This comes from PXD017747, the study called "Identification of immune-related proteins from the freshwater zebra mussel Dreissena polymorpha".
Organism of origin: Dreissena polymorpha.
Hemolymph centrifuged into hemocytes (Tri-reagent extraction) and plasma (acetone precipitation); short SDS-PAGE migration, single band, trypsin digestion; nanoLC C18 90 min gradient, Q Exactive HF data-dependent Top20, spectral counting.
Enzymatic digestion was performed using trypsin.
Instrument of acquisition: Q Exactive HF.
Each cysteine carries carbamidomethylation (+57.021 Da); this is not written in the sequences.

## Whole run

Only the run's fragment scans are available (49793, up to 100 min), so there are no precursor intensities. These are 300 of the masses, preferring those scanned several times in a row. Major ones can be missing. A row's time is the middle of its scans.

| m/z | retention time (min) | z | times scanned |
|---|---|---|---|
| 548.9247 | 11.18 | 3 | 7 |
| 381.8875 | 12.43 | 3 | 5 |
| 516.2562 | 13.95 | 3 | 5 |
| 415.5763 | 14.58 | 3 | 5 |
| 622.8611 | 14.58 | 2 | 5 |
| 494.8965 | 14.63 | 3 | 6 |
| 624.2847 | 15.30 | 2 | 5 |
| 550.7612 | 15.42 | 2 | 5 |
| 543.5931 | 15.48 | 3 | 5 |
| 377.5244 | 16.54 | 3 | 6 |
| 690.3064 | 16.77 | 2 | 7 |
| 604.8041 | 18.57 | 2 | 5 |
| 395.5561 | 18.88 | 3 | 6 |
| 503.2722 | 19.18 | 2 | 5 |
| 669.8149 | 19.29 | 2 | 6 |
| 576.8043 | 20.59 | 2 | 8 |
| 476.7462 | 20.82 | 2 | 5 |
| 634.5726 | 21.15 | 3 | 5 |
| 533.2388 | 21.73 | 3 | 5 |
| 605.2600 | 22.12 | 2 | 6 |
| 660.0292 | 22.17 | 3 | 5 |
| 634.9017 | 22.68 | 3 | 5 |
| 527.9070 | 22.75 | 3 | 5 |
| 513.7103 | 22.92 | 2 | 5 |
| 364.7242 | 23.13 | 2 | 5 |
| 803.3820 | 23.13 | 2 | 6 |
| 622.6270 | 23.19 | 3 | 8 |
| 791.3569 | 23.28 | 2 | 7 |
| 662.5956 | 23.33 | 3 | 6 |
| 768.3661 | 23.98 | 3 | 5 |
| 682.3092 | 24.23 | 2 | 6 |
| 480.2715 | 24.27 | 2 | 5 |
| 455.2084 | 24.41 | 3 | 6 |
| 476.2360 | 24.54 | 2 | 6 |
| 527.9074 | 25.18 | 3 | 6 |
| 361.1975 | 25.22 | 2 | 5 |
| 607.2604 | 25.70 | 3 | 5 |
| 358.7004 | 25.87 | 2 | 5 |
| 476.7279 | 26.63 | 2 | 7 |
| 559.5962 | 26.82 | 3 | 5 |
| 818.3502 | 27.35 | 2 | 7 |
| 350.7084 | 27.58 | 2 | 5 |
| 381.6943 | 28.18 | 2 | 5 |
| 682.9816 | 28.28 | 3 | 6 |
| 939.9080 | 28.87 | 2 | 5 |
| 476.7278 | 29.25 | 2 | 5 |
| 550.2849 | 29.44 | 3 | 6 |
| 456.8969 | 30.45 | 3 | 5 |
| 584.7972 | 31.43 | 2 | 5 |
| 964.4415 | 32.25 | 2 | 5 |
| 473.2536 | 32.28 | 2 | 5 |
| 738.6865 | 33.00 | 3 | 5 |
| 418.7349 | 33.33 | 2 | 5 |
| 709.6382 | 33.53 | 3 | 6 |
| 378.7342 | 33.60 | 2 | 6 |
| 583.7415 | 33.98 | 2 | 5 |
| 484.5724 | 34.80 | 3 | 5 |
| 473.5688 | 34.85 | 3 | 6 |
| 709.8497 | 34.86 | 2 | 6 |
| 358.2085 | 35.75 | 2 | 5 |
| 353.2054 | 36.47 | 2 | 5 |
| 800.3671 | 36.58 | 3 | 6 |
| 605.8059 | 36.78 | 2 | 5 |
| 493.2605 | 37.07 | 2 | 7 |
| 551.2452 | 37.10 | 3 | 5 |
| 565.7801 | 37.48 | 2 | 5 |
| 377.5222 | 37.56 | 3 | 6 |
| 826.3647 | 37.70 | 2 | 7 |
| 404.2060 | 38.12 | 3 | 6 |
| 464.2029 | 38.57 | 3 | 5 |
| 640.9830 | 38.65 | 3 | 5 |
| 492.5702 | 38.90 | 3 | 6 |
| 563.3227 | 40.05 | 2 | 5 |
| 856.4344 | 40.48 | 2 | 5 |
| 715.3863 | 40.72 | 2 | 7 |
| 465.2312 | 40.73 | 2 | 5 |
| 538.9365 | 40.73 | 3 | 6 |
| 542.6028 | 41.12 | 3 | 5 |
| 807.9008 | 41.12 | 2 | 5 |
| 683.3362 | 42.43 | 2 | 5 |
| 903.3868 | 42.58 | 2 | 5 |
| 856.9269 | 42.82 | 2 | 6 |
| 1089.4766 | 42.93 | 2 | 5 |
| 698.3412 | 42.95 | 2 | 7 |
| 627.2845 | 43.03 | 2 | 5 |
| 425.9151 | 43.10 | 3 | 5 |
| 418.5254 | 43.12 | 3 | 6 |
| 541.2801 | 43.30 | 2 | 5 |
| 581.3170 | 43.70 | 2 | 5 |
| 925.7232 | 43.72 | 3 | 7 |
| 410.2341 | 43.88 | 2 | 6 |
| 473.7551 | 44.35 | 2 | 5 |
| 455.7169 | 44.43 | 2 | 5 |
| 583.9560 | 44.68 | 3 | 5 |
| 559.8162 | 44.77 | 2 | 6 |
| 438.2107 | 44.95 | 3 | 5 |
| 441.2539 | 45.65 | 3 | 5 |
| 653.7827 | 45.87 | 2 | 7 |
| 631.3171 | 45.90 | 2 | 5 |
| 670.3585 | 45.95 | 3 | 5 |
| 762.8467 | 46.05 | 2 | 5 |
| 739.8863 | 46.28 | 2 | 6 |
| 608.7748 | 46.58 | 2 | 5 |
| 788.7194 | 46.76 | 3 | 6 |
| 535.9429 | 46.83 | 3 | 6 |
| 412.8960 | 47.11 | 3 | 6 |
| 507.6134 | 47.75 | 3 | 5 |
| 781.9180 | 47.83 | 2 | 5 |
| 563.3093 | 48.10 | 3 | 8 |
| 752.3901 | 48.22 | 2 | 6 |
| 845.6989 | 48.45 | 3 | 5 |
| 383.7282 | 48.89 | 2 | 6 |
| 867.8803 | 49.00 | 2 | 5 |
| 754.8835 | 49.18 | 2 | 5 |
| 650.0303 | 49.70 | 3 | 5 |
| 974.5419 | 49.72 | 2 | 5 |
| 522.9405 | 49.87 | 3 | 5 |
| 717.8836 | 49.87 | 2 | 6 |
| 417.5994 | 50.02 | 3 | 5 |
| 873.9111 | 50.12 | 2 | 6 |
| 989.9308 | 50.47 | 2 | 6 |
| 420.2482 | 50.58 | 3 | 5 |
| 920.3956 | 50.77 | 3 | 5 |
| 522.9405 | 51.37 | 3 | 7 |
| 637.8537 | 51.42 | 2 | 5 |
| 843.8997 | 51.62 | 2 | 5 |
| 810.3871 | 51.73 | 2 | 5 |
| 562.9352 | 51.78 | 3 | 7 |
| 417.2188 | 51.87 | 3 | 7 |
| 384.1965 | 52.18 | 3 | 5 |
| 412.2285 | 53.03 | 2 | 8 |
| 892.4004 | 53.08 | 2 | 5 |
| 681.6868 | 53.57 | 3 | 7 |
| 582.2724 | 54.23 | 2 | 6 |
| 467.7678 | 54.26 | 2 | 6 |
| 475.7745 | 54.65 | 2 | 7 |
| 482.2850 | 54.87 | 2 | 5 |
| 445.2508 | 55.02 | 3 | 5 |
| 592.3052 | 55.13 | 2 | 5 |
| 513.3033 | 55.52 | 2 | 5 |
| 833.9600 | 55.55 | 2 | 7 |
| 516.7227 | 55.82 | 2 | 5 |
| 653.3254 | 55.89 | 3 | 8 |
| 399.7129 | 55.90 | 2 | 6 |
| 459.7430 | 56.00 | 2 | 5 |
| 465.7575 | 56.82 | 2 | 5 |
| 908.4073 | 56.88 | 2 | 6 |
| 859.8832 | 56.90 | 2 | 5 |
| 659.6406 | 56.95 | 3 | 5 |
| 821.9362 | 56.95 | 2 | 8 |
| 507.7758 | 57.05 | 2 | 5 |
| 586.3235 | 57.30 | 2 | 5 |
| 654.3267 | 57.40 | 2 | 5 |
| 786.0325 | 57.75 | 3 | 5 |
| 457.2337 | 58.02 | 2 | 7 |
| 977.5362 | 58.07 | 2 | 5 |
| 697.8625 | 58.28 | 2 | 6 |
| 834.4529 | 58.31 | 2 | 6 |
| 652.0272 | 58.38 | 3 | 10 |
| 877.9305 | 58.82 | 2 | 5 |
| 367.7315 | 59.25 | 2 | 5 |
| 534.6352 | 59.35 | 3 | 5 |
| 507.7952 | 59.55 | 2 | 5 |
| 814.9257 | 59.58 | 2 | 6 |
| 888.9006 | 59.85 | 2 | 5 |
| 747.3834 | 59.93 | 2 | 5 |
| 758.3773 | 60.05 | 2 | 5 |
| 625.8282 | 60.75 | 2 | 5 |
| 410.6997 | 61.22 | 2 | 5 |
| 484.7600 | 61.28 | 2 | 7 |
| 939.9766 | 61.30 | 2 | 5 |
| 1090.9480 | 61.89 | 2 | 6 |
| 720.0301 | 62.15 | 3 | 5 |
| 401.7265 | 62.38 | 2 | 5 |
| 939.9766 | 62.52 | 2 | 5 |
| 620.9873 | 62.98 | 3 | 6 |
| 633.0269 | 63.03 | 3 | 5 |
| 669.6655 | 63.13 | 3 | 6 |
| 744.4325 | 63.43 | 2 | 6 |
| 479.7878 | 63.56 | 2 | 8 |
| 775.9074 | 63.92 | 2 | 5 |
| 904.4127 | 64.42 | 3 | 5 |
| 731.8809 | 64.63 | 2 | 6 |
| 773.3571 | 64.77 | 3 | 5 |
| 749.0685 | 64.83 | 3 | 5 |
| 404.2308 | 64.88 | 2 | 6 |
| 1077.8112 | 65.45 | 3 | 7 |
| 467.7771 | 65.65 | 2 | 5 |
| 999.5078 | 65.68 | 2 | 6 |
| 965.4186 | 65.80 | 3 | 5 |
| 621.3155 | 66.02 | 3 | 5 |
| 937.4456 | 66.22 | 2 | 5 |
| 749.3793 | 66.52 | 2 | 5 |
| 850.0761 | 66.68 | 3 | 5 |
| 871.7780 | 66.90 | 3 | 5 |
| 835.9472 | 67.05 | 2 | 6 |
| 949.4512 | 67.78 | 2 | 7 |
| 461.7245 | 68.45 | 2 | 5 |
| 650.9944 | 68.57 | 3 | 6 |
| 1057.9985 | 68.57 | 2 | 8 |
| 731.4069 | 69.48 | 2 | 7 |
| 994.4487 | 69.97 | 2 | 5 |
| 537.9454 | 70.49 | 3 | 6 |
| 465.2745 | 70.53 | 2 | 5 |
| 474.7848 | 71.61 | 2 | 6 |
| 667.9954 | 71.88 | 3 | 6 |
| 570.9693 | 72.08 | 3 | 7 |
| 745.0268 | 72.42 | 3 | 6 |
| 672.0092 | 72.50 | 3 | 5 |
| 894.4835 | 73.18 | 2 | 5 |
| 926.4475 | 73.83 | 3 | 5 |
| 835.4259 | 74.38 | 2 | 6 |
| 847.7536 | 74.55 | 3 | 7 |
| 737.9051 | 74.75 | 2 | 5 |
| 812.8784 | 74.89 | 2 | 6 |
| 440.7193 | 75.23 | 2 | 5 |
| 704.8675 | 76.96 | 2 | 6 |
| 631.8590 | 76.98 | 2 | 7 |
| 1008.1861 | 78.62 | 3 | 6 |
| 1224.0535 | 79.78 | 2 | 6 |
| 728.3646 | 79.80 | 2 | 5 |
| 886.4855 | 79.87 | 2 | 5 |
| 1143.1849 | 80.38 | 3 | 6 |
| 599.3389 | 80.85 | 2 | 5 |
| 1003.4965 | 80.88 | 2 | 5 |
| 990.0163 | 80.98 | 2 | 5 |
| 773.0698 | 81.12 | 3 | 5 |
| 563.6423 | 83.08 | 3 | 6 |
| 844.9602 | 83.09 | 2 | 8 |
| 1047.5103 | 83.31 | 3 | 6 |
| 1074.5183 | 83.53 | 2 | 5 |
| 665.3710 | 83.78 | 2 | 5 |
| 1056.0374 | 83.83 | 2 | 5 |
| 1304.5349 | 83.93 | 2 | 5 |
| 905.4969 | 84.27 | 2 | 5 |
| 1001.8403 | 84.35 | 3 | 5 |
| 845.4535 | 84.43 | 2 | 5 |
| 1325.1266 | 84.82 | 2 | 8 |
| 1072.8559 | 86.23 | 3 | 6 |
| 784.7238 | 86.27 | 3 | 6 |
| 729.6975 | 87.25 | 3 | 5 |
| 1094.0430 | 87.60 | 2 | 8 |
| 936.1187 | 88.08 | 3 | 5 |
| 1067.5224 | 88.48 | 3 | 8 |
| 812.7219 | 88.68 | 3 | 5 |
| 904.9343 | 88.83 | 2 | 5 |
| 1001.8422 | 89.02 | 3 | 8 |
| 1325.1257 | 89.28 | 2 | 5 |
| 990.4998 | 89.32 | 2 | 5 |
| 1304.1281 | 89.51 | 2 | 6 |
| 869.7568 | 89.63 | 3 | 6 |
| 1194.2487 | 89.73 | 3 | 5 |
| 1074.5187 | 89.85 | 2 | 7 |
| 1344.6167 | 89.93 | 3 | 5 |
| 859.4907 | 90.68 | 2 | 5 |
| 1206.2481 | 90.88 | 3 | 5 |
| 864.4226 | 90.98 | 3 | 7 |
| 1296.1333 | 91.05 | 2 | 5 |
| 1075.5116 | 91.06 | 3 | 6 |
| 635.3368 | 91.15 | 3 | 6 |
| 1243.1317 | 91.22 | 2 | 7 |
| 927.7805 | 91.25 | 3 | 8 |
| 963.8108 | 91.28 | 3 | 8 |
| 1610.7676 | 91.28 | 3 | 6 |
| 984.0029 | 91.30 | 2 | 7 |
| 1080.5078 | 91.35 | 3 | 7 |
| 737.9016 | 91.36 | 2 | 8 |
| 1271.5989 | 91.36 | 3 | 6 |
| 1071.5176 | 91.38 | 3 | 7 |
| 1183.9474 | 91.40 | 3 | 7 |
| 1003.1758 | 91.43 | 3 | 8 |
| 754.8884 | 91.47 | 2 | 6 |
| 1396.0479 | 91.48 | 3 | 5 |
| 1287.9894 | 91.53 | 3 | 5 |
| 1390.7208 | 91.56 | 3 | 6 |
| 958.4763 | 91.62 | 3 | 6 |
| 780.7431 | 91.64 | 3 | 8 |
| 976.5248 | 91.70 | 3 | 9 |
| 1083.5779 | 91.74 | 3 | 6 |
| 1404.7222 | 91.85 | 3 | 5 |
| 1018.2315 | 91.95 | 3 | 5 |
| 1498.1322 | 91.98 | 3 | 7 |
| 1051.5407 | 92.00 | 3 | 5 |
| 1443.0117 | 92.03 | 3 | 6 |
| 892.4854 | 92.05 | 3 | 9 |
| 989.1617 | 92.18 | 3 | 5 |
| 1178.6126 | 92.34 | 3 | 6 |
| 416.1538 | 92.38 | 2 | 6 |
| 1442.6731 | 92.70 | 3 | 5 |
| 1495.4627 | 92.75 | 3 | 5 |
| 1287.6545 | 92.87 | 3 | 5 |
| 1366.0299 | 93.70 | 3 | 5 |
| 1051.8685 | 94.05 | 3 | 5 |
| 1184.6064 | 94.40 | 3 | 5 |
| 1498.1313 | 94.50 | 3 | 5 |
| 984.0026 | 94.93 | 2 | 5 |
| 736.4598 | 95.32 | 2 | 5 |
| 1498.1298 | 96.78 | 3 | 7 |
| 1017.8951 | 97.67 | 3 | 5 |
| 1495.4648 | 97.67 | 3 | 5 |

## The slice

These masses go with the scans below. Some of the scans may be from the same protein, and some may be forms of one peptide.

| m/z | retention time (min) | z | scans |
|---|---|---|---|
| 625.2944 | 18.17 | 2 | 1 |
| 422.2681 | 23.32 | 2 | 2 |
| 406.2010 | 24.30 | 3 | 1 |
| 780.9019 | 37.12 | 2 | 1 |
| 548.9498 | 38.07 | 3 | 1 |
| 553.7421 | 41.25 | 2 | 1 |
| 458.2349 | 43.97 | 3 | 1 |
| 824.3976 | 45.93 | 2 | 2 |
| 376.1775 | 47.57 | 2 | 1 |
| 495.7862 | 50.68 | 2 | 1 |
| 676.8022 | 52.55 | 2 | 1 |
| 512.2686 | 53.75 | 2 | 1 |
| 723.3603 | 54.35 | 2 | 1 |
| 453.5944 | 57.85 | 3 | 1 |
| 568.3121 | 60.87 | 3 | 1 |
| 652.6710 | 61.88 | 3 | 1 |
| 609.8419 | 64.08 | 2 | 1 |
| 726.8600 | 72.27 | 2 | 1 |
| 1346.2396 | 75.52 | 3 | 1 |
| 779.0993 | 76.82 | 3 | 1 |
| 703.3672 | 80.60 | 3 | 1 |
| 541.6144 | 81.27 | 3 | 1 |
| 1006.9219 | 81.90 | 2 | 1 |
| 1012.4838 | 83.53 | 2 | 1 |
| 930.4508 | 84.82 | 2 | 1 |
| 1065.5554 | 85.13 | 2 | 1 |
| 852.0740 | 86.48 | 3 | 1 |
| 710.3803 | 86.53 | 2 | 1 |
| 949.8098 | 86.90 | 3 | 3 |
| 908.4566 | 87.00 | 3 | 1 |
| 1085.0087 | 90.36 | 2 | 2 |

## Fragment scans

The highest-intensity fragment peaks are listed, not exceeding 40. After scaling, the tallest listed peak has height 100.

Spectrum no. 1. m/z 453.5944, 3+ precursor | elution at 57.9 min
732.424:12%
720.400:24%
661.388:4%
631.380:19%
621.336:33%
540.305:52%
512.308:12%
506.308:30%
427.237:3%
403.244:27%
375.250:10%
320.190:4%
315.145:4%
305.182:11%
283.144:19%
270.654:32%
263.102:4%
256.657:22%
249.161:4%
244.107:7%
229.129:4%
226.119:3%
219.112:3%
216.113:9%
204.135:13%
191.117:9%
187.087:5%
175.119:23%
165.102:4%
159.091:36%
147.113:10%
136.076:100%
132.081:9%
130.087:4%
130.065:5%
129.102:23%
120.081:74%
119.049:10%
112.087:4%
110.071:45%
Ranked matches:
  RVFHVVDFLAR (99%)
Protein: EF-hand domain-containing protein (DPMN_034142, A0A9D4M6Z6)
Annotation: imm(H) = 110.071, imm(R-NH3) = 112.087, b2-NH3++ = 120.081, y1 = 175.119, y2-NH3 = 229.129, int(DF) = 263.102, b4++ = 270.654, b5++ = 320.190, a3 = 375.250, b3 = 403.244, b7++ = 427.237, y4 = 506.308, a4 = 512.308, b4 = 540.305, y5 = 621.336, y6 = 720.400

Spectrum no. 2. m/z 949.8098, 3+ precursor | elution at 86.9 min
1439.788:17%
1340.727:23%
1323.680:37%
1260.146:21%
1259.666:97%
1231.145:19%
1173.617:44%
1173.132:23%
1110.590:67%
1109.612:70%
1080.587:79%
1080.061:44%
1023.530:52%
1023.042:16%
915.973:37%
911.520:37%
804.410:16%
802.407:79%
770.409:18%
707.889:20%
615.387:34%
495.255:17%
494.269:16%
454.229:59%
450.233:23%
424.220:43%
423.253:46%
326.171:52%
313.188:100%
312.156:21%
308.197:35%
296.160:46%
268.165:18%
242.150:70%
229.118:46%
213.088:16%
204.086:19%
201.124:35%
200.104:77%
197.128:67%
Ranked matches:
  QALQAIDM(+15.99)DANGYVDWKEFLVYLK via the M+1 peak (85%)
  QALQAIDM(+15.99)DAN(+0.98)GYVDWKEFLVYLK (5%)
Protein: EF-hand domain-containing protein (DPMN_034142, A0A9D4M6Z6)
Annotation (best match): b2 = 200.104, b3-NH3 = 296.160, b3 = 313.188, y3 = 423.253, b4-NH3 = 424.220, b5-H2O = 494.269, b5-NH3 = 495.255, y7 = 911.520, y10-NH3 = 1323.680, y10 = 1340.727, y11 = 1439.788

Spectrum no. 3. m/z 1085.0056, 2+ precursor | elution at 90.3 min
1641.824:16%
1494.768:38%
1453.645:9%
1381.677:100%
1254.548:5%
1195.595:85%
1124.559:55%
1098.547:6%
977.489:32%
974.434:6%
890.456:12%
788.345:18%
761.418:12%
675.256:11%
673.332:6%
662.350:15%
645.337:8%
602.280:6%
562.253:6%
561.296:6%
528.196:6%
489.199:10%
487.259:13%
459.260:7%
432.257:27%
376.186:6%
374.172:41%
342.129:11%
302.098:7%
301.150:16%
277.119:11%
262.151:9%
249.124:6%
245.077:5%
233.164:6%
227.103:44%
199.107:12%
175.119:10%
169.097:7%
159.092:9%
Ranked matches:
  GEDPEFLWAFSEVTEGISR (99%)
Protein: EF-hand domain-containing protein (DPMN_034142, A0A9D4M6Z6)
Annotation: imm(W) = 159.092, y1 = 175.119, int(PE-CO) = 199.107, int(PE) = 227.103, int(ED) = 245.077, int(EF-CO) = 249.124, y2 = 262.151, int(EF) = 277.119, b3 = 302.098, int(EDP) = 342.129, int(PEF) = 374.172, y4 = 432.257, int(PEFL) = 487.259, int(DPEF) = 489.199, b5 = 528.196, y5 = 561.296, y6 = 662.350, int(PEFLW) = 673.332, b6 = 675.256, y7 = 761.418, b7 = 788.345, y8 = 890.456, b8 = 974.434, y9 = 977.489, y10 = 1124.559, y11 = 1195.595, y12 = 1381.677, y13 = 1494.768, y14 = 1641.824

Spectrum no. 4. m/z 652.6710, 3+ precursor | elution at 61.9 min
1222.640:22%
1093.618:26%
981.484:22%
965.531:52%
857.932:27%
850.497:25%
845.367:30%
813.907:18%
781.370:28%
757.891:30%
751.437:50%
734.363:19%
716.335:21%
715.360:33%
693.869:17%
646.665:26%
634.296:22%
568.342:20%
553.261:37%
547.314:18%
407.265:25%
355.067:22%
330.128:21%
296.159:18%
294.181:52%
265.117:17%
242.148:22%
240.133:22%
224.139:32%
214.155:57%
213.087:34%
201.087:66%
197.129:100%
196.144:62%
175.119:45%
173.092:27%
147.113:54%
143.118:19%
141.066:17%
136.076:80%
Ranked matches:
  QLAEEYEKDVSKELFK (99%)
Protein: EF-hand domain-containing protein (DPMN_034142, A0A9D4M6Z6)
Annotation: imm(Y) = 136.076, y1 = 147.113, int(AE-CO) = 173.092, int(AE) = 201.087, a2 = 214.155, b2-H2O = 224.139, b2 = 242.148, y2 = 294.181, b3-NH3 = 296.159, int(AEE) = 330.128, y3 = 407.265, y9++ = 547.314, b5-H2O = 553.261, parent-H2O+++ = 646.665, b6-H2O = 716.335, y6 = 751.437, y12++ = 757.891, y13-NH3++ = 813.907, b7-H2O = 845.367, y7 = 850.497, y14++ = 857.932, y8 = 965.531, y9 = 1093.618

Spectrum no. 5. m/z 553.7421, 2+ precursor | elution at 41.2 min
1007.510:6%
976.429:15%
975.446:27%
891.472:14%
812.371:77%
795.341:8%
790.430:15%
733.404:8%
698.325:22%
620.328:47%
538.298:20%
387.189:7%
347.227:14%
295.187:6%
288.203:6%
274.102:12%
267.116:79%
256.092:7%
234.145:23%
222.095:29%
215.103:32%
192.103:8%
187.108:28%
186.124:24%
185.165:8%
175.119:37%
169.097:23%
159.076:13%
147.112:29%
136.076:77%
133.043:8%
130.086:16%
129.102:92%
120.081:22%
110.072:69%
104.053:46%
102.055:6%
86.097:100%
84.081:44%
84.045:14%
Ranked matches:
  MYNCSYLR (99%)
Protein: EF-hand domain-containing protein (DPMN_034142, A0A9D4M6Z6)
Annotation: imm(L/I) = 86.097, imm(M) = 104.053, imm(C(cam)) = 133.043, imm(Y) = 136.076, y1 = 175.119, a2 = 267.116, y2 = 288.203, y4 = 538.298, y5 = 698.325, y6-NH3 = 795.341, y6 = 812.371
Another precursor seems to contribute: VDTGLGTDISK (2+, m/z 553.29): y1 = 147.112, b2 = 215.103, y2 = 234.145, y3 = 347.227, y6 = 620.328, y7 = 733.404, y8 = 790.430, y9 = 891.472

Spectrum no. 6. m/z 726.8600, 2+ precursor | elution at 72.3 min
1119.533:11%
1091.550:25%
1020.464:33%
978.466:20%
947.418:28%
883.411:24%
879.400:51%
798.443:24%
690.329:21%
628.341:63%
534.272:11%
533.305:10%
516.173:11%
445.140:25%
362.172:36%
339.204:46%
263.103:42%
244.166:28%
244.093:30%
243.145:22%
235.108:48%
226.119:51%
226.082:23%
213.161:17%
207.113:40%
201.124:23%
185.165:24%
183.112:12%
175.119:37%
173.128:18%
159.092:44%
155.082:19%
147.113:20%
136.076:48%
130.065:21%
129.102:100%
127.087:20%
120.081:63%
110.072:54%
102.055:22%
Ranked matches:
  DFVLVACDTVSAR (99%)
Protein: Proteasome subunit beta (DPMN_022449, A0A9D4NQJ9)
Annotation: imm(F) = 120.081, y1 = 175.119, a2 = 235.108, b2 = 263.103, b3 = 362.172, y5 = 533.305, y8 = 879.400, y9 = 978.466, y10 = 1091.550

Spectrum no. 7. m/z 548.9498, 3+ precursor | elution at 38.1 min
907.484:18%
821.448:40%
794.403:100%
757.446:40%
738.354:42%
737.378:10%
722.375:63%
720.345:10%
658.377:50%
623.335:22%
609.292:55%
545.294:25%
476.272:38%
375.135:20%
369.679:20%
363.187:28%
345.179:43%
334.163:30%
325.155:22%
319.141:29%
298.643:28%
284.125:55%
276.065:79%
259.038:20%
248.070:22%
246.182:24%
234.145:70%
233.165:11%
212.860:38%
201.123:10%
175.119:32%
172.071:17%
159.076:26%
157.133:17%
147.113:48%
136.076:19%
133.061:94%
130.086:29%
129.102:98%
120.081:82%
Ranked matches:
  NKEHSAAIGNFLESK (99%)
Protein: L-dopachrome isomerase (DPMN_014726, A0A9D4S3R0)
Annotation: imm(F) = 120.081, y1-H2O = 129.102, y1-NH3 = 130.086, y1 = 147.113, int(SA) = 159.076, int(GN) = 172.071, y2 = 234.145, b5++ = 298.643, int(GNF) = 319.141, b6-H2O++ = 325.155, b6++ = 334.163, y3-H2O = 345.179, y3 = 363.187, b7++ = 369.679, y4 = 476.272, y5 = 623.335, b7-H2O = 720.345, y6 = 737.378, b7 = 738.354, y7 = 794.403, y8 = 907.484

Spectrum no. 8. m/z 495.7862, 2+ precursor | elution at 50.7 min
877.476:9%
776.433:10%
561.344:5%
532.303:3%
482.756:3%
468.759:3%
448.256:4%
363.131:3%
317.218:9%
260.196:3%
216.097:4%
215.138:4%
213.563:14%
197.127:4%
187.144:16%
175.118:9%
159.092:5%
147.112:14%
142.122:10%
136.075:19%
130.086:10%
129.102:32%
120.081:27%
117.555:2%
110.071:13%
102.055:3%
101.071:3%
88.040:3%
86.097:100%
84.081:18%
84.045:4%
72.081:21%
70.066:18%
Ranked matches:
  ITSQLMGLK (99%)
Protein: 26S proteasome non-ATPase regulatory subunit 7 (DPMN_169920, A0A9D4DWX2)
Annotation: imm(Q-NH3) = 84.045, imm(K-NH3) = 84.081, imm(L/I) = 86.097, imm(Q) = 101.071, y1-H2O = 129.102, y1-NH3 = 130.086, y1 = 147.112, a2 = 187.144, b2-H2O = 197.127, b2 = 215.138, int(SQ) = 216.097, y2 = 260.196, y3 = 317.218, y4 = 448.256, y5 = 561.344, y7 = 776.433, y8 = 877.476

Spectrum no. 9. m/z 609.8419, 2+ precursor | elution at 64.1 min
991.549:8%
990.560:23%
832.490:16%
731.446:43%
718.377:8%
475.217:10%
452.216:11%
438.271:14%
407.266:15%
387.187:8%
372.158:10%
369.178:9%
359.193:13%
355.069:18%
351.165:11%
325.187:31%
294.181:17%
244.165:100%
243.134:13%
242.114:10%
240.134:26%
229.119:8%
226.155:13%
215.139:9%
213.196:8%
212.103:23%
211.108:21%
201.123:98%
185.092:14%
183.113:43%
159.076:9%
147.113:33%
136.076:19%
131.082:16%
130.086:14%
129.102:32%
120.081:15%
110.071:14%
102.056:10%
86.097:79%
Ranked matches:
  EVGTTPNILFK (99%)
Protein: C1q domain-containing protein (DPMN_181564, A0A9D4I4I8)
Annotation: imm(L/I) = 86.097, a1 = 102.056, imm(F) = 120.081, y1-H2O = 129.102, y1-NH3 = 130.086, int(GT-CO) = 131.082, y1 = 147.113, int(GT) = 159.076, a2 = 201.123, b2-H2O = 211.108, int(PN) = 212.103, b2 = 229.119, y2 = 294.181, int(PNI) = 325.187, a4 = 359.193, b4-H2O = 369.178, b4 = 387.187, y3 = 407.266, int(PNIL) = 438.271, y6 = 731.446, y7 = 832.490, y9 = 990.560

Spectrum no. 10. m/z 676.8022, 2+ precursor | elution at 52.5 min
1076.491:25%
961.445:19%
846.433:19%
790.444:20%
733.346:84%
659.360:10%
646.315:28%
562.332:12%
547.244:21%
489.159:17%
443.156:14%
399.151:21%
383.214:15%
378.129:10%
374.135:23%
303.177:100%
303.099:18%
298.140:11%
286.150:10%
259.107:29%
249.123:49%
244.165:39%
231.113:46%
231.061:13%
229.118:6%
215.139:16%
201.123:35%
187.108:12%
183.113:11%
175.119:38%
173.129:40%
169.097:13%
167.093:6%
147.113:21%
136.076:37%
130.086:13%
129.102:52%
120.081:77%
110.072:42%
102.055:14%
Ranked matches:
  EFDDLSVEDQR (99%)
Protein: P-type Ca(2+) transporter (DPMN_011761, A0A9D4N6R8)
Annotation: a1 = 102.055, imm(F) = 120.081, int(SV-H2O) = 169.097, int(LS-CO) = 173.129, y1 = 175.119, int(LS-H2O) = 183.113, int(SV) = 187.108, int(LS) = 201.123, int(DL) = 229.118, int(DD) = 231.061, a2 = 249.123, b2-H2O = 259.107, y2-NH3 = 286.150, y2 = 303.177, b3-H2O = 374.135, int(FDD) = 378.129, b4-H2O = 489.159, y4 = 547.244, y5 = 646.315, y6 = 733.346, y7 = 846.433, y9 = 1076.491

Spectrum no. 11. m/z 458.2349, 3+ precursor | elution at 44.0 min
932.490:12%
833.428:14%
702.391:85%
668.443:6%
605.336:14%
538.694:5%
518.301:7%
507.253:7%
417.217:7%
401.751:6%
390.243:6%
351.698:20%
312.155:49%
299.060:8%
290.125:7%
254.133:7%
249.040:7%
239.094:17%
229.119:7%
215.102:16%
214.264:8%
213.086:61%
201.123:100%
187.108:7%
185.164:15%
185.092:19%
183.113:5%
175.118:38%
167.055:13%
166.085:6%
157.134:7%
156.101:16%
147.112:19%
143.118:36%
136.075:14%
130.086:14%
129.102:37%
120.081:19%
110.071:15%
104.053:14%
Ranked matches:
  DIPDVMPSQSKR (99%)
Protein: EF-hand domain-containing protein (DPMN_034142, A0A9D4M6Z6)
Annotation: imm(M) = 104.053, y1 = 175.118, int(PS) = 185.092, int(DV-CO) = 187.108, a2 = 201.123, int(PD) = 213.086, int(DV) = 215.102, b2 = 229.119, int(PDV) = 312.155, y6++ = 351.698, y3 = 390.243, y7++ = 417.217, y4 = 518.301, y5 = 605.336, y6 = 702.391, y7 = 833.428, y8 = 932.490

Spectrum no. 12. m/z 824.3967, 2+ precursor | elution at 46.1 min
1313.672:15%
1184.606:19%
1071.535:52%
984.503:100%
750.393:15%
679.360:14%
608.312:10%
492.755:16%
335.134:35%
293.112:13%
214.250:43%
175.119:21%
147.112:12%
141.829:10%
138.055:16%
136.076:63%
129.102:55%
Ranked matches:
  NGYELSPHAAANFTR (99%)
Protein: Proteasome subunit beta (DPMN_022449, A0A9D4NQJ9)
Annotation: imm(Y) = 136.076, y1 = 175.119, int(YE) = 293.112, b3 = 335.134, y9++ = 492.755, y5 = 608.312, y6 = 679.360, y7 = 750.393, y9 = 984.503, y10 = 1071.535, y11 = 1184.606, y12 = 1313.672

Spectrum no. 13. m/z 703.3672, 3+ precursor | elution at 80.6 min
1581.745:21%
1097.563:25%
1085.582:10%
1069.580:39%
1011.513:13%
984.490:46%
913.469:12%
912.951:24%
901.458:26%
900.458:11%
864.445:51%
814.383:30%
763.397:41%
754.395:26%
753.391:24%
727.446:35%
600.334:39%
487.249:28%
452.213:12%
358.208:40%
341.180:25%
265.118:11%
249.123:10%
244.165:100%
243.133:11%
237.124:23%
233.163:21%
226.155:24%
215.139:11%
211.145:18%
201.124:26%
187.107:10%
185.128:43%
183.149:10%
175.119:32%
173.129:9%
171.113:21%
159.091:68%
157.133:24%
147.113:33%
Ranked matches:
  GIIWDRENLFTYLENPK (99%)
Protein: Cytochrome c domain-containing protein (DPMN_149556, A0A9D4FHL8)
Annotation: y1 = 147.113, imm(W) = 159.091, b2 = 171.113, int(LE-CO) = 215.139, y2-H2O = 226.155, int(TY-CO) = 237.124, int(LE) = 243.133, y2 = 244.165, int(FT) = 249.123, int(TY) = 265.118, y3-NH3 = 341.180, y3 = 358.208, y4 = 487.249, y5 = 600.334, y12-H2O++ = 753.391, y6 = 763.397, y7 = 864.445, y14++ = 912.951, b8 = 984.490, y8 = 1011.513, a9 = 1069.580, b9 = 1097.563

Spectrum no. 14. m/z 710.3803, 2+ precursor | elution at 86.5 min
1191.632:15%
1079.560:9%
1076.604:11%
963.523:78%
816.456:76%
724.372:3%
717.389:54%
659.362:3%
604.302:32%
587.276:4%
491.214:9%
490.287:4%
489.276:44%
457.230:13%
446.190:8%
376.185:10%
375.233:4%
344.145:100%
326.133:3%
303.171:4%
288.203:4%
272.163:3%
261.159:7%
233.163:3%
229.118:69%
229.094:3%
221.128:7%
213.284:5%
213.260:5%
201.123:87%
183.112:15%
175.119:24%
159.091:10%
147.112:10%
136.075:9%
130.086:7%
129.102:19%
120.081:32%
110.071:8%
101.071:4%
Ranked matches:
  DLDLFVLDNSIR (99%)
Protein: EF-hand domain-containing protein (DPMN_034142, A0A9D4M6Z6)
Annotation: imm(F) = 120.081, y1 = 175.119, a2 = 201.123, b2 = 229.118, int(LF-CO) = 233.163, int(LF) = 261.159, y2 = 288.203, b3-H2O = 326.133, b3 = 344.145, y3 = 375.233, int(DLF) = 376.185, b4 = 457.230, y4 = 489.276, y5-NH3 = 587.276, b5 = 604.302, y6 = 717.389, b7 = 816.456, y8 = 963.523, y9 = 1076.604, y10 = 1191.632

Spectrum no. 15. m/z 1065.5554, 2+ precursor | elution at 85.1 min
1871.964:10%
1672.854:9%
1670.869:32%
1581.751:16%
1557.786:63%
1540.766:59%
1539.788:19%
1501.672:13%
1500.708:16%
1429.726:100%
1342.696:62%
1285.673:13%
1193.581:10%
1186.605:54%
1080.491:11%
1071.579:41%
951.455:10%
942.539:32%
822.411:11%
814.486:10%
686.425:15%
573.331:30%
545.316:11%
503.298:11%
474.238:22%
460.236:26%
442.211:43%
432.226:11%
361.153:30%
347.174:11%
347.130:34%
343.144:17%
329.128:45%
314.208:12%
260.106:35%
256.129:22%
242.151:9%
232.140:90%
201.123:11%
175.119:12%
Ranked matches:
  VCSLIQSGVDEGAQLLLDGR (90%)
Protein: methylmalonate-semialdehyde dehydrogenase (CoA acylating) (DPMN_094828, A0A9D4L5R8)
Annotation: y1 = 175.119, int(SL) = 201.123, y2 = 232.140, int(IQ) = 242.151, b2 = 260.106, int(SLI) = 314.208, b3-H2O = 329.128, int(CSL-H2O) = 343.144, int(CSL) = 361.153, b4-H2O = 442.211, int(CSLI) = 474.238, y5 = 573.331, y6 = 686.425, y9 = 942.539, y10 = 1071.579, y11 = 1186.605, y12 = 1285.673, y13 = 1342.696, y14 = 1429.726, y15-H2O = 1539.788, y15-NH3 = 1540.766

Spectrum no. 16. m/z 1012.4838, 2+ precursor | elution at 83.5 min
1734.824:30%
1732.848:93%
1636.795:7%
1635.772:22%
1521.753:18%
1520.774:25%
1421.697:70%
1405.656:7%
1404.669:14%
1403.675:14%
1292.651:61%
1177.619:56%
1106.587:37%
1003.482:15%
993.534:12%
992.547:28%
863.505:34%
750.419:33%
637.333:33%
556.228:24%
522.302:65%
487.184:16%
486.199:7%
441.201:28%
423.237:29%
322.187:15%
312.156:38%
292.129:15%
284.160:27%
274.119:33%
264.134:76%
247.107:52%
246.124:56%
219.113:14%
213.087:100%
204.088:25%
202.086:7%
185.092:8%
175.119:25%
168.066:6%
Ranked matches:
  QYPDVEDANELLDVTFR (99%)
Protein: EF-hand domain-containing protein (DPMN_034142, A0A9D4M6Z6)
Annotation: y1 = 175.119, int(PD-CO) = 185.092, int(PD) = 213.087, a2 = 264.134, b2-H2O = 274.119, b2 = 292.129, int(PDV) = 312.156, y2 = 322.187, y3 = 423.237, int(PDVE) = 441.201, b4-H2O = 486.199, b4-NH3 = 487.184, y4 = 522.302, int(PDVED) = 556.228, y5 = 637.333, y6 = 750.419, y7 = 863.505, y8 = 992.547, parent-H2O++ = 1003.482, y9 = 1106.587, y10 = 1177.619, y11 = 1292.651, y12-H2O = 1403.675, y12-NH3 = 1404.669, y12 = 1421.697, y13 = 1520.774, y14 = 1635.772, y15 = 1732.848

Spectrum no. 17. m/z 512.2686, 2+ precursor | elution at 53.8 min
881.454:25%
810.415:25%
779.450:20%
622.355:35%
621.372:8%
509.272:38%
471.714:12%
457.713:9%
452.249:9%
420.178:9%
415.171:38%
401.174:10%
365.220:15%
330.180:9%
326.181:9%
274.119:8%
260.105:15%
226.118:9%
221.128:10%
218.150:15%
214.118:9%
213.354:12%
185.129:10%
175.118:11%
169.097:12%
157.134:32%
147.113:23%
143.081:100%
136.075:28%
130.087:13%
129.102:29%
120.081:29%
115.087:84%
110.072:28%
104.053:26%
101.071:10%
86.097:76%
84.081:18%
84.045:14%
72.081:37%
Ranked matches:
  AAAGMLGSFAK (99%)
Protein: Phosphatase PP2A regulatory subunit A/Splicing factor 3B subunit 1-like HEAT repeat domain-containing protein (DPMN_058194, A0A9D4C1Q3)
Annotation: imm(K-NH3) = 84.081, imm(L/I) = 86.097, imm(M) = 104.053, a2 = 115.087, imm(F) = 120.081, y1-H2O = 129.102, y1-NH3 = 130.087, b2 = 143.081, y1 = 147.113, b3 = 214.118, y2 = 218.150, int(AGM) = 260.105, y3 = 365.220, y4 = 452.249, y5 = 509.272, y6 = 622.355, y8 = 810.415, y9 = 881.454

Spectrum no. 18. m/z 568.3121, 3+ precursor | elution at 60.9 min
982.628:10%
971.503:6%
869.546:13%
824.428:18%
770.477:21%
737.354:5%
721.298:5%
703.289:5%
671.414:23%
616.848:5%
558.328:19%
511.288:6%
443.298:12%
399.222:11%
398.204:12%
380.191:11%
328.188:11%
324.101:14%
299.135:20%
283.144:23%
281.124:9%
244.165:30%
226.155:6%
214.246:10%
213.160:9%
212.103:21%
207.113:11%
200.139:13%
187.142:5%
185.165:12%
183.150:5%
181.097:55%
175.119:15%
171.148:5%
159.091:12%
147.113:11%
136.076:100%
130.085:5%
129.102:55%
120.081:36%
Ranked matches:
  YCPNSVLVVIDAKPK (99%)
Protein: 26S proteasome non-ATPase regulatory subunit 7 (DPMN_169920, A0A9D4DWX2)
Annotation: y1-H2O = 129.102, y1-NH3 = 130.085, imm(Y) = 136.076, y1 = 147.113, y2-H2O = 226.155, y2 = 244.165, int(PNS-H2O) = 281.124, int(PNS) = 299.135, b2 = 324.101, int(VID) = 328.188, int(PNSV) = 398.204, int(VIDA) = 399.222, y4 = 443.298, int(PNSVL) = 511.288, y5 = 558.328, y6 = 671.414, b6-H2O = 703.289, b6 = 721.298, y7 = 770.477, y8 = 869.546, y9 = 982.628

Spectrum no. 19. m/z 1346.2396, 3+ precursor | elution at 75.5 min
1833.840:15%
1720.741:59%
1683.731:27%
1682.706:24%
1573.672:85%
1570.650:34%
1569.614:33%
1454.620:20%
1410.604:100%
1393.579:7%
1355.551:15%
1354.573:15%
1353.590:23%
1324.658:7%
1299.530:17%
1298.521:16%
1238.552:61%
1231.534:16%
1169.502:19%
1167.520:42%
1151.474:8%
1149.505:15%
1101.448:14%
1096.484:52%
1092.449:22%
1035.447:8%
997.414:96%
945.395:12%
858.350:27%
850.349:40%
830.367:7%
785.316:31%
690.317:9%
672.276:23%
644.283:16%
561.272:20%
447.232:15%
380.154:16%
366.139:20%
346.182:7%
Ranked matches: unidentified

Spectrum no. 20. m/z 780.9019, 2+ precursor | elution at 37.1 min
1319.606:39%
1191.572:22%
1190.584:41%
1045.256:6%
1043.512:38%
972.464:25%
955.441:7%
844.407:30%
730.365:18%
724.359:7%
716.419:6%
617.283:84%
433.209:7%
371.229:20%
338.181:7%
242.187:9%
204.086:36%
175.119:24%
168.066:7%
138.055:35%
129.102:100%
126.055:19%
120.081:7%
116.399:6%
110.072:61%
Ranked matches:
  IKEFAQNLPANCR (99%)
Protein: Phosphatase PP2A regulatory subunit A/Splicing factor 3B subunit 1-like HEAT repeat domain-containing protein (DPMN_058194, A0A9D4C1Q3)
Annotation: imm(F) = 120.081, y1 = 175.119, b2 = 242.187, b3 = 371.229, y5 = 617.283, y12++ = 724.359, y6 = 730.365, y7 = 844.407, y8-NH3 = 955.441, y8 = 972.464, y9 = 1043.512, y10 = 1190.584, y11 = 1319.606

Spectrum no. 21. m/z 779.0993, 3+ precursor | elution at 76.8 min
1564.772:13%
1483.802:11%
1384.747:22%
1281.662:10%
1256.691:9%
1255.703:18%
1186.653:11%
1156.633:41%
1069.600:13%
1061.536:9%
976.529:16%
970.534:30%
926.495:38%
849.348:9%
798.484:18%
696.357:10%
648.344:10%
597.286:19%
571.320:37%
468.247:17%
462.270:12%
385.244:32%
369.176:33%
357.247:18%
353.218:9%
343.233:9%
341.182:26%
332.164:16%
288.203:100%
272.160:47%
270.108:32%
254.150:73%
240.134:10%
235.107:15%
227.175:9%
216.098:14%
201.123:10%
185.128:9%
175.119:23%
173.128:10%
Ranked matches:
  ASLLVPGDVVEVSVGDKVPADIR (99%)
Protein: P-type Ca(2+) transporter (DPMN_011761, A0A9D4N6R8)
Annotation: int(SL-CO) = 173.128, y1 = 175.119, int(SL) = 201.123, int(LL) = 227.175, b3-H2O = 254.150, int(PGD) = 270.108, b3 = 272.160, y2 = 288.203, a4 = 357.247, int(VPGD) = 369.176, b4 = 385.244, int(PGDVV) = 468.247, y5 = 571.320, int(PGDVVE) = 597.286, y7 = 798.484, y18++ = 926.495, y9 = 970.534, y10 = 1069.600, y11 = 1156.633, y12 = 1255.703, y13 = 1384.747, y14 = 1483.802

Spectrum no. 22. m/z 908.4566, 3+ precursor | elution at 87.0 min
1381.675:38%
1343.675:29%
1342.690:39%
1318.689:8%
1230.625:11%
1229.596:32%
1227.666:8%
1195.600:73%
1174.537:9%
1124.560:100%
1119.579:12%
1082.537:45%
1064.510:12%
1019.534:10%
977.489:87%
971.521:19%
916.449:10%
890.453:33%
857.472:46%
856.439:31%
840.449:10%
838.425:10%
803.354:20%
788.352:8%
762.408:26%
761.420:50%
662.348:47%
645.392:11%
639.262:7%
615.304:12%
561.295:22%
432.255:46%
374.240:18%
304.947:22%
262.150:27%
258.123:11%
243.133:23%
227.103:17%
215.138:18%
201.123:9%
Against scan 3, this peptide measures about 554.35 Da heavier. The peaks in common include scan 3's y5, y6, y7, y8, y9, y10, y11 and y12. Moved by the same mass: scan 3's b3 to 856.439 (b8 here), b5 to 1082.537 (b10 here), b6 to 1229.596 (b11 here), b7 to 1342.690 (b12 here).
Ranked matches:
  ELLAKGEDPEFLWAFSEVTEGISR (99%)
Protein: EF-hand domain-containing protein (DPMN_034142, A0A9D4M6Z6)
Annotation: int(VT) = 201.123, a2 = 215.138, int(PE) = 227.103, b2 = 243.133, int(WA) = 258.123, y2 = 262.150, y4 = 432.255, y5 = 561.295, b11++ = 615.304, y6 = 662.348, y7 = 761.420, b8-H2O = 838.425, b8 = 856.439, y8 = 890.453, y9 = 977.489, b10-H2O = 1064.510, b10 = 1082.537, y10 = 1124.560, y11 = 1195.600, b11 = 1229.596, b12 = 1342.690, y12 = 1381.675

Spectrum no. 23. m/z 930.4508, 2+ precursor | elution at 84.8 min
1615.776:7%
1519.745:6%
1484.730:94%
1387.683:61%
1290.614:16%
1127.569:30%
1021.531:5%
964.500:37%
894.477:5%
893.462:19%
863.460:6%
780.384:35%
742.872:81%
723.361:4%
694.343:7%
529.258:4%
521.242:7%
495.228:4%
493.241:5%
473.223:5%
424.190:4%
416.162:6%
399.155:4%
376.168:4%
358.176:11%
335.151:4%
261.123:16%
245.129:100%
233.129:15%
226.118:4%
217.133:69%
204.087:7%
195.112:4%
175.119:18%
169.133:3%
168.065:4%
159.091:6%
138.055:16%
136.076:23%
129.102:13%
Ranked matches:
  PFMPPYYALGFQLCR (90%)
Annotation: imm(Y) = 136.076, y1 = 175.119, int(PP) = 195.112, a2 = 217.133, int(PY-CO) = 233.129, b2 = 245.129, int(PY) = 261.123, y2 = 335.151, int(PPY) = 358.176, b3 = 376.168, b4 = 473.223, int(PPYY) = 521.242, y11++ = 694.343, y5 = 723.361, y12++ = 742.872, y6 = 780.384, y7 = 893.462, y8 = 964.500, y9 = 1127.569, y10 = 1290.614, y11 = 1387.683, y12 = 1484.730, y13 = 1615.776

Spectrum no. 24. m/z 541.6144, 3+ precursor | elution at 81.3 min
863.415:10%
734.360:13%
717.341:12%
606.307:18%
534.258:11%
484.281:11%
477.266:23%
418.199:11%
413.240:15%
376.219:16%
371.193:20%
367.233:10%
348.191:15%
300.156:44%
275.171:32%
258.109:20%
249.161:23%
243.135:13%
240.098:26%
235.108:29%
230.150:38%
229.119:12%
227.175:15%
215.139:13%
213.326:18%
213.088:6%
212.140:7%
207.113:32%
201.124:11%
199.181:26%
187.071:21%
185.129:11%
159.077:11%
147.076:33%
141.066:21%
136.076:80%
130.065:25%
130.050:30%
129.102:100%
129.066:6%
Ranked matches:
  ADLIAYLEQETTKQ (99%)
Protein: Cytochrome c domain-containing protein (DPMN_149556, A0A9D4FHL8)
Annotation: y1-H2O = 129.066, y1-NH3 = 130.050, imm(Y) = 136.076, y1 = 147.076, a2 = 159.077, int(IA) = 185.129, b2 = 187.071, int(LI-CO) = 199.181, int(DL-CO) = 201.124, int(AY-CO) = 207.113, int(TK-H2O) = 212.140, int(LE-CO) = 215.139, int(LI) = 227.175, int(DL) = 229.119, int(TK) = 230.150, int(AY) = 235.108, int(EQ-H2O) = 240.098, int(LE) = 243.135, int(EQ) = 258.109, y2 = 275.171, b3 = 300.156, int(IAY) = 348.191, int(LEQ) = 371.193, y3 = 376.219, b4 = 413.240, y4 = 477.266, b5 = 484.281, int(YLEQ) = 534.258, y5 = 606.307, y6-NH3 = 717.341, y6 = 734.360, y7 = 863.415

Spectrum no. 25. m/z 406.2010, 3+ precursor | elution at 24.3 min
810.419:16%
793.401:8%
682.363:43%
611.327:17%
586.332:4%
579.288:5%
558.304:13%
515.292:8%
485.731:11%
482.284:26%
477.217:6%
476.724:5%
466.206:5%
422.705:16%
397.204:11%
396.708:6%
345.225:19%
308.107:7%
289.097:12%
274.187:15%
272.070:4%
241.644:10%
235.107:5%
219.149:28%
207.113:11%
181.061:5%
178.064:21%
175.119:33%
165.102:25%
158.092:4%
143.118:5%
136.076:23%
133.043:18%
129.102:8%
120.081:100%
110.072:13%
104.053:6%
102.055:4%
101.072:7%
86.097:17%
Ranked matches:
  VFCQAEHAVR (75%)
Annotation: imm(Q) = 101.072, imm(E) = 102.055, imm(H) = 110.072, imm(F) = 120.081, imm(C(cam)) = 133.043, y1-NH3 = 158.092, y1 = 175.119, a2 = 219.149, y4++ = 241.644, y2 = 274.187, int(CQ) = 289.097, int(FC) = 308.107, y3 = 345.225, y7-H2O++ = 396.708, y7-NH3++ = 397.204, int(QAEH) = 466.206, y8-H2O++ = 476.724, y8-NH3++ = 477.217, y4 = 482.284, y8++ = 485.731, y5 = 611.327, y6 = 682.363, y7-NH3 = 793.401, y7 = 810.419

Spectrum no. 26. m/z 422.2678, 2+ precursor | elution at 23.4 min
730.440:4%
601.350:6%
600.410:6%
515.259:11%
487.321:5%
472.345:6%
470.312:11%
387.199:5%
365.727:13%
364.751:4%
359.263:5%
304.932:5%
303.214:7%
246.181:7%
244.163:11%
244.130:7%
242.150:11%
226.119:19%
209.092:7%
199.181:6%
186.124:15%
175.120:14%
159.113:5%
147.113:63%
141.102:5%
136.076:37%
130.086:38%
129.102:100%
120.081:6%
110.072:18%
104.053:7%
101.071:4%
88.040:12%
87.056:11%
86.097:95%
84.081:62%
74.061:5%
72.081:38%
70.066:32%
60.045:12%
Ranked matches:
  DKQLLVK (90%)
Annotation: imm(V) = 72.081, imm(K-NH3) = 84.081, imm(L/I) = 86.097, a1 = 88.040, imm(Q) = 101.071, y1-H2O = 129.102, y1-NH3 = 130.086, y1 = 147.113, b2-H2O = 226.119, int(QL) = 242.150, b2 = 244.130, y2 = 246.181, y3 = 359.263, y6++ = 364.751, y4 = 472.345, y5 = 600.410

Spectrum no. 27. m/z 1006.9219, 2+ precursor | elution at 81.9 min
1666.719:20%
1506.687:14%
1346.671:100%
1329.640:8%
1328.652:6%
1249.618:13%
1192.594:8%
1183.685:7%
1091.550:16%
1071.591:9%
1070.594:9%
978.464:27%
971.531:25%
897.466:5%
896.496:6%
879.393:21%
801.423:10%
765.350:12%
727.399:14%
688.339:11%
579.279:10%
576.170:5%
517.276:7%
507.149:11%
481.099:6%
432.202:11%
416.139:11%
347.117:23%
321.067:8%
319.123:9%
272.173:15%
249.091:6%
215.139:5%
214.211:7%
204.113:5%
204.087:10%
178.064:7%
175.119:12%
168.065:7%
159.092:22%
Ranked matches:
  WCCCPGTIVNWFCPR (99%)
Protein: Uncharacterized protein (DPMN_160394, A0A9D4IRL3)
Annotation: imm(W) = 159.092, y1 = 175.119, int(TI) = 215.139, y2 = 272.173, a2 = 319.123, int(CC) = 321.067, b2 = 347.117, y3 = 432.202, int(CCC) = 481.099, b3 = 507.149, y4 = 579.279, y5 = 765.350, y6 = 879.393, y7 = 978.464, y8 = 1091.550, y9 = 1192.594, y10 = 1249.618, y11-H2O = 1328.652, y11-NH3 = 1329.640, y11 = 1346.671, y12 = 1506.687, y13 = 1666.719
Another precursor seems to contribute: LENEETLLVGILGNGANQK (2+, m/z 1006.54): y5 = 517.276, y7 = 688.339, y8 = 801.423, y10 = 971.531, y11 = 1070.594, y12 = 1183.685

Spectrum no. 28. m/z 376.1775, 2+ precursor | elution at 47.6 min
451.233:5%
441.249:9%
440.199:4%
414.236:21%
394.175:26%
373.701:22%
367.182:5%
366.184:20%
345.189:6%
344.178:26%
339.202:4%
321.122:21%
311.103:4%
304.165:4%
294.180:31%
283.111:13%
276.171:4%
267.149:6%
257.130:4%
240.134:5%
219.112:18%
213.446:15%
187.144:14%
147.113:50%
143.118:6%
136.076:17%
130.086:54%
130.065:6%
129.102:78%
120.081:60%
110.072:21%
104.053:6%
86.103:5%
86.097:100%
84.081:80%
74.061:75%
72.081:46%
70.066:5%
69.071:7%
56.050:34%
Ranked matches: unidentified

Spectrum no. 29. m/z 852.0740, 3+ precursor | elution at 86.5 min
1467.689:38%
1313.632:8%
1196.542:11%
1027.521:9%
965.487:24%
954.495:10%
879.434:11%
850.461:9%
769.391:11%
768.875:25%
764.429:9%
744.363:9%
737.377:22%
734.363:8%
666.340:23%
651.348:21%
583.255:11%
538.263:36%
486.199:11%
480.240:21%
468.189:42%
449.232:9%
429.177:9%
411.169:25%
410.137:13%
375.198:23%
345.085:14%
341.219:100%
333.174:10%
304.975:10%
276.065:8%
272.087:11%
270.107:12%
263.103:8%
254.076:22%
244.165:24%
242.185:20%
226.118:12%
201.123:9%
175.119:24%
Ranked matches:
  ATDFM(+15.99)FDLKPEEFDLASVFGEK via the M+2 peak (90%)
Protein: EF-hand domain-containing protein (DPMN_034142, A0A9D4M6Z6)
Annotation: b3-H2O = 270.107, y3 = 333.174, int(DFM(+15.99)) = 410.137, y4 = 480.240, y6 = 666.340, y7 = 737.377, y8 = 850.461, y9 = 965.487, y13 = 1467.689

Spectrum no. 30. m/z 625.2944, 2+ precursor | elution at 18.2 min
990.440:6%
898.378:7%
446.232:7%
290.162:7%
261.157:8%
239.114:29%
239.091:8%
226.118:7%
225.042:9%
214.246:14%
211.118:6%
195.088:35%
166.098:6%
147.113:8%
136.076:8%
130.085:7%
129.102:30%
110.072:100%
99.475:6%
Ranked matches:
  HTLSYSDANNK (99%)
Protein: succinate dehydrogenase (DPMN_021450, A0A9D4NM66)
Annotation: imm(H) = 110.072, y1-H2O = 129.102, y1-NH3 = 130.085, imm(Y) = 136.076, y1 = 147.113, a2 = 211.118, b2 = 239.114, y2 = 261.157, y4 = 446.232, y8 = 898.378

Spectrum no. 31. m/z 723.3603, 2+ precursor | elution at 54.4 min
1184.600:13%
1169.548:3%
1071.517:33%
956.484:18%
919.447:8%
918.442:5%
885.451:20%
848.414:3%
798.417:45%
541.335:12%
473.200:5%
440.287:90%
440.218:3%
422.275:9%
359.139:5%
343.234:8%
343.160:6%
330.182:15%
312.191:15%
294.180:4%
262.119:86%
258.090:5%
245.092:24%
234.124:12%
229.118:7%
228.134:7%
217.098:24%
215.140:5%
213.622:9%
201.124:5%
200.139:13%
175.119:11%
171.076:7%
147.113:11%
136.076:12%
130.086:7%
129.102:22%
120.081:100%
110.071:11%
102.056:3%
Ranked matches:
  FNIDASPCTPPVK (99%)
Protein: Uncharacterized protein (DPMN_005315, A0A9D4MT08)
Annotation: imm(F) = 120.081, y1-H2O = 129.102, y1-NH3 = 130.086, y1 = 147.113, int(NI-CO) = 200.139, int(ID-CO) = 201.124, int(NI) = 228.134, int(ID) = 229.118, a2 = 234.124, b2-NH3 = 245.092, int(PC) = 258.090, b2 = 262.119, int(PPV) = 294.180, int(NID) = 343.160, y3 = 343.234, int(PCT) = 359.139, y4-H2O = 422.275, y4 = 440.287, b4-NH3 = 473.200, y5 = 541.335, y7 = 798.417, y8 = 885.451, y9 = 956.484, y10 = 1071.517, y11 = 1184.600

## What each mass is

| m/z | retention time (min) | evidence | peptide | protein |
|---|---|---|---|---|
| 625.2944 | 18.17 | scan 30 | HTLSYSDANNK | succinate dehydrogenase (A0A9D4NM66) |
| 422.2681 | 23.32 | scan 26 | DKQLLVK | - |
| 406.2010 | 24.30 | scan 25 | VFCQAEHAVR (uncertain) | - |
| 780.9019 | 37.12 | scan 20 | IKEFAQNLPANCR | Phosphatase PP2A regulatory subunit A/Splicing factor 3B subunit 1-like HEAT repeat domain-containing protein (A0A9D4C1Q3) |
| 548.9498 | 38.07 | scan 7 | NKEHSAAIGNFLESK | L-dopachrome isomerase (A0A9D4S3R0) |
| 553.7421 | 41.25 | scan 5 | MYNCSYLR | EF-hand domain-containing protein (A0A9D4M6Z6) |
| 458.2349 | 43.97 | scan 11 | DIPDVMPSQSKR | EF-hand domain-containing protein (A0A9D4M6Z6) |
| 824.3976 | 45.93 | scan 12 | NGYELSPHAAANFTR | Proteasome subunit beta (A0A9D4NQJ9) |
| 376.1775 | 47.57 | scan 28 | not assigned | - |
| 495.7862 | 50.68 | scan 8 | ITSQLMGLK | 26S proteasome non-ATPase regulatory subunit 7 (A0A9D4DWX2) |
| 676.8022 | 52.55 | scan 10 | EFDDLSVEDQR | P-type Ca(2+) transporter (A0A9D4N6R8) |
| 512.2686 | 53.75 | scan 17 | AAAGMLGSFAK | Phosphatase PP2A regulatory subunit A/Splicing factor 3B subunit 1-like HEAT repeat domain-containing protein (A0A9D4C1Q3) |
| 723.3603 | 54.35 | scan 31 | FNIDASPCTPPVK | Uncharacterized protein (A0A9D4MT08) |
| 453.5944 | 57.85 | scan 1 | RVFHVVDFLAR | EF-hand domain-containing protein (A0A9D4M6Z6) |
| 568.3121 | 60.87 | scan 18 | YCPNSVLVVIDAKPK | 26S proteasome non-ATPase regulatory subunit 7 (A0A9D4DWX2) |
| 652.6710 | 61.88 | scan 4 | QLAEEYEKDVSKELFK | EF-hand domain-containing protein (A0A9D4M6Z6) |
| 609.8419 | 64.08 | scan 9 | EVGTTPNILFK | C1q domain-containing protein (A0A9D4I4I8) |
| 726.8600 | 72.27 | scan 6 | DFVLVACDTVSAR | Proteasome subunit beta (A0A9D4NQJ9) |
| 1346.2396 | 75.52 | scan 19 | not assigned | - |
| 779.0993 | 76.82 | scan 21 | ASLLVPGDVVEVSVGDKVPADIR | P-type Ca(2+) transporter (A0A9D4N6R8) |
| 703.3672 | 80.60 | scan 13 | GIIWDRENLFTYLENPK | Cytochrome c domain-containing protein (A0A9D4FHL8) |
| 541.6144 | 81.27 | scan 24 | ADLIAYLEQETTKQ | Cytochrome c domain-containing protein (A0A9D4FHL8) |
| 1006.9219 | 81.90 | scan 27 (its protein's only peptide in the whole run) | WCCCPGTIVNWFCPR | Uncharacterized protein (A0A9D4IRL3) (rests on one peptide) |
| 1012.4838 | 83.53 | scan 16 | QYPDVEDANELLDVTFR | EF-hand domain-containing protein (A0A9D4M6Z6) |
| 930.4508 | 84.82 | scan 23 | PFMPPYYALGFQLCR | - |
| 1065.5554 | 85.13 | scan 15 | VCSLIQSGVDEGAQLLLDGR | methylmalonate-semialdehyde dehydrogenase (CoA acylating) (A0A9D4L5R8) |
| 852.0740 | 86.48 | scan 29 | ATDFM(+15.99)FDLKPEEFDLASVFGEK via the M+2 peak | EF-hand domain-containing protein (A0A9D4M6Z6) |
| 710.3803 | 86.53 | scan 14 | DLDLFVLDNSIR | EF-hand domain-containing protein (A0A9D4M6Z6) |
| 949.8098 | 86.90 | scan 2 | QALQAIDM(+15.99)DANGYVDWKEFLVYLK via the M+1 peak | EF-hand domain-containing protein (A0A9D4M6Z6) |
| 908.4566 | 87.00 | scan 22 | ELLAKGEDPEFLWAFSEVTEGISR | EF-hand domain-containing protein (A0A9D4M6Z6) |
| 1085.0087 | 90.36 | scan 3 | GEDPEFLWAFSEVTEGISR | EF-hand domain-containing protein (A0A9D4M6Z6) |

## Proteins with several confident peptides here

- Scans 1, 2, 3, 4, 5, 11, 14, 16, 22 and 29: 10 peptides of EF-hand domain-containing protein (DPMN_034142, A0A9D4M6Z6). These scans cover residues 8-23, 29-40, 88-111, 182-203, 304-311, 337-358, 495-518 and 523-539 of its 558 residues.
- Scans 6 and 12: 2 peptides of Proteasome subunit beta (DPMN_022449, A0A9D4NQJ9). These scans cover residues 11-23 and 71-85 of its 201 residues.
- Scans 8 and 18: 2 peptides of 26S proteasome non-ATPase regulatory subunit 7 (DPMN_169920, A0A9D4DWX2). These scans cover residues 118-132 and 194-202 of its 329 residues.
- Scans 10 and 21: 2 peptides of P-type Ca(2+) transporter (DPMN_011761, A0A9D4N6R8). These scans cover residues 69-91 and 561-571 of its 903 residues.
- Scans 13 and 24: 2 peptides of Cytochrome c domain-containing protein (DPMN_149556, A0A9D4FHL8). These scans cover residues 62-78 and 98-111 of its 111 residues.
- Scans 17 and 20: 2 peptides of Phosphatase PP2A regulatory subunit A/Splicing factor 3B subunit 1-like HEAT repeat domain-containing protein (DPMN_058194, A0A9D4C1Q3). These scans cover residues 226-236 and 348-360 of its 631 residues.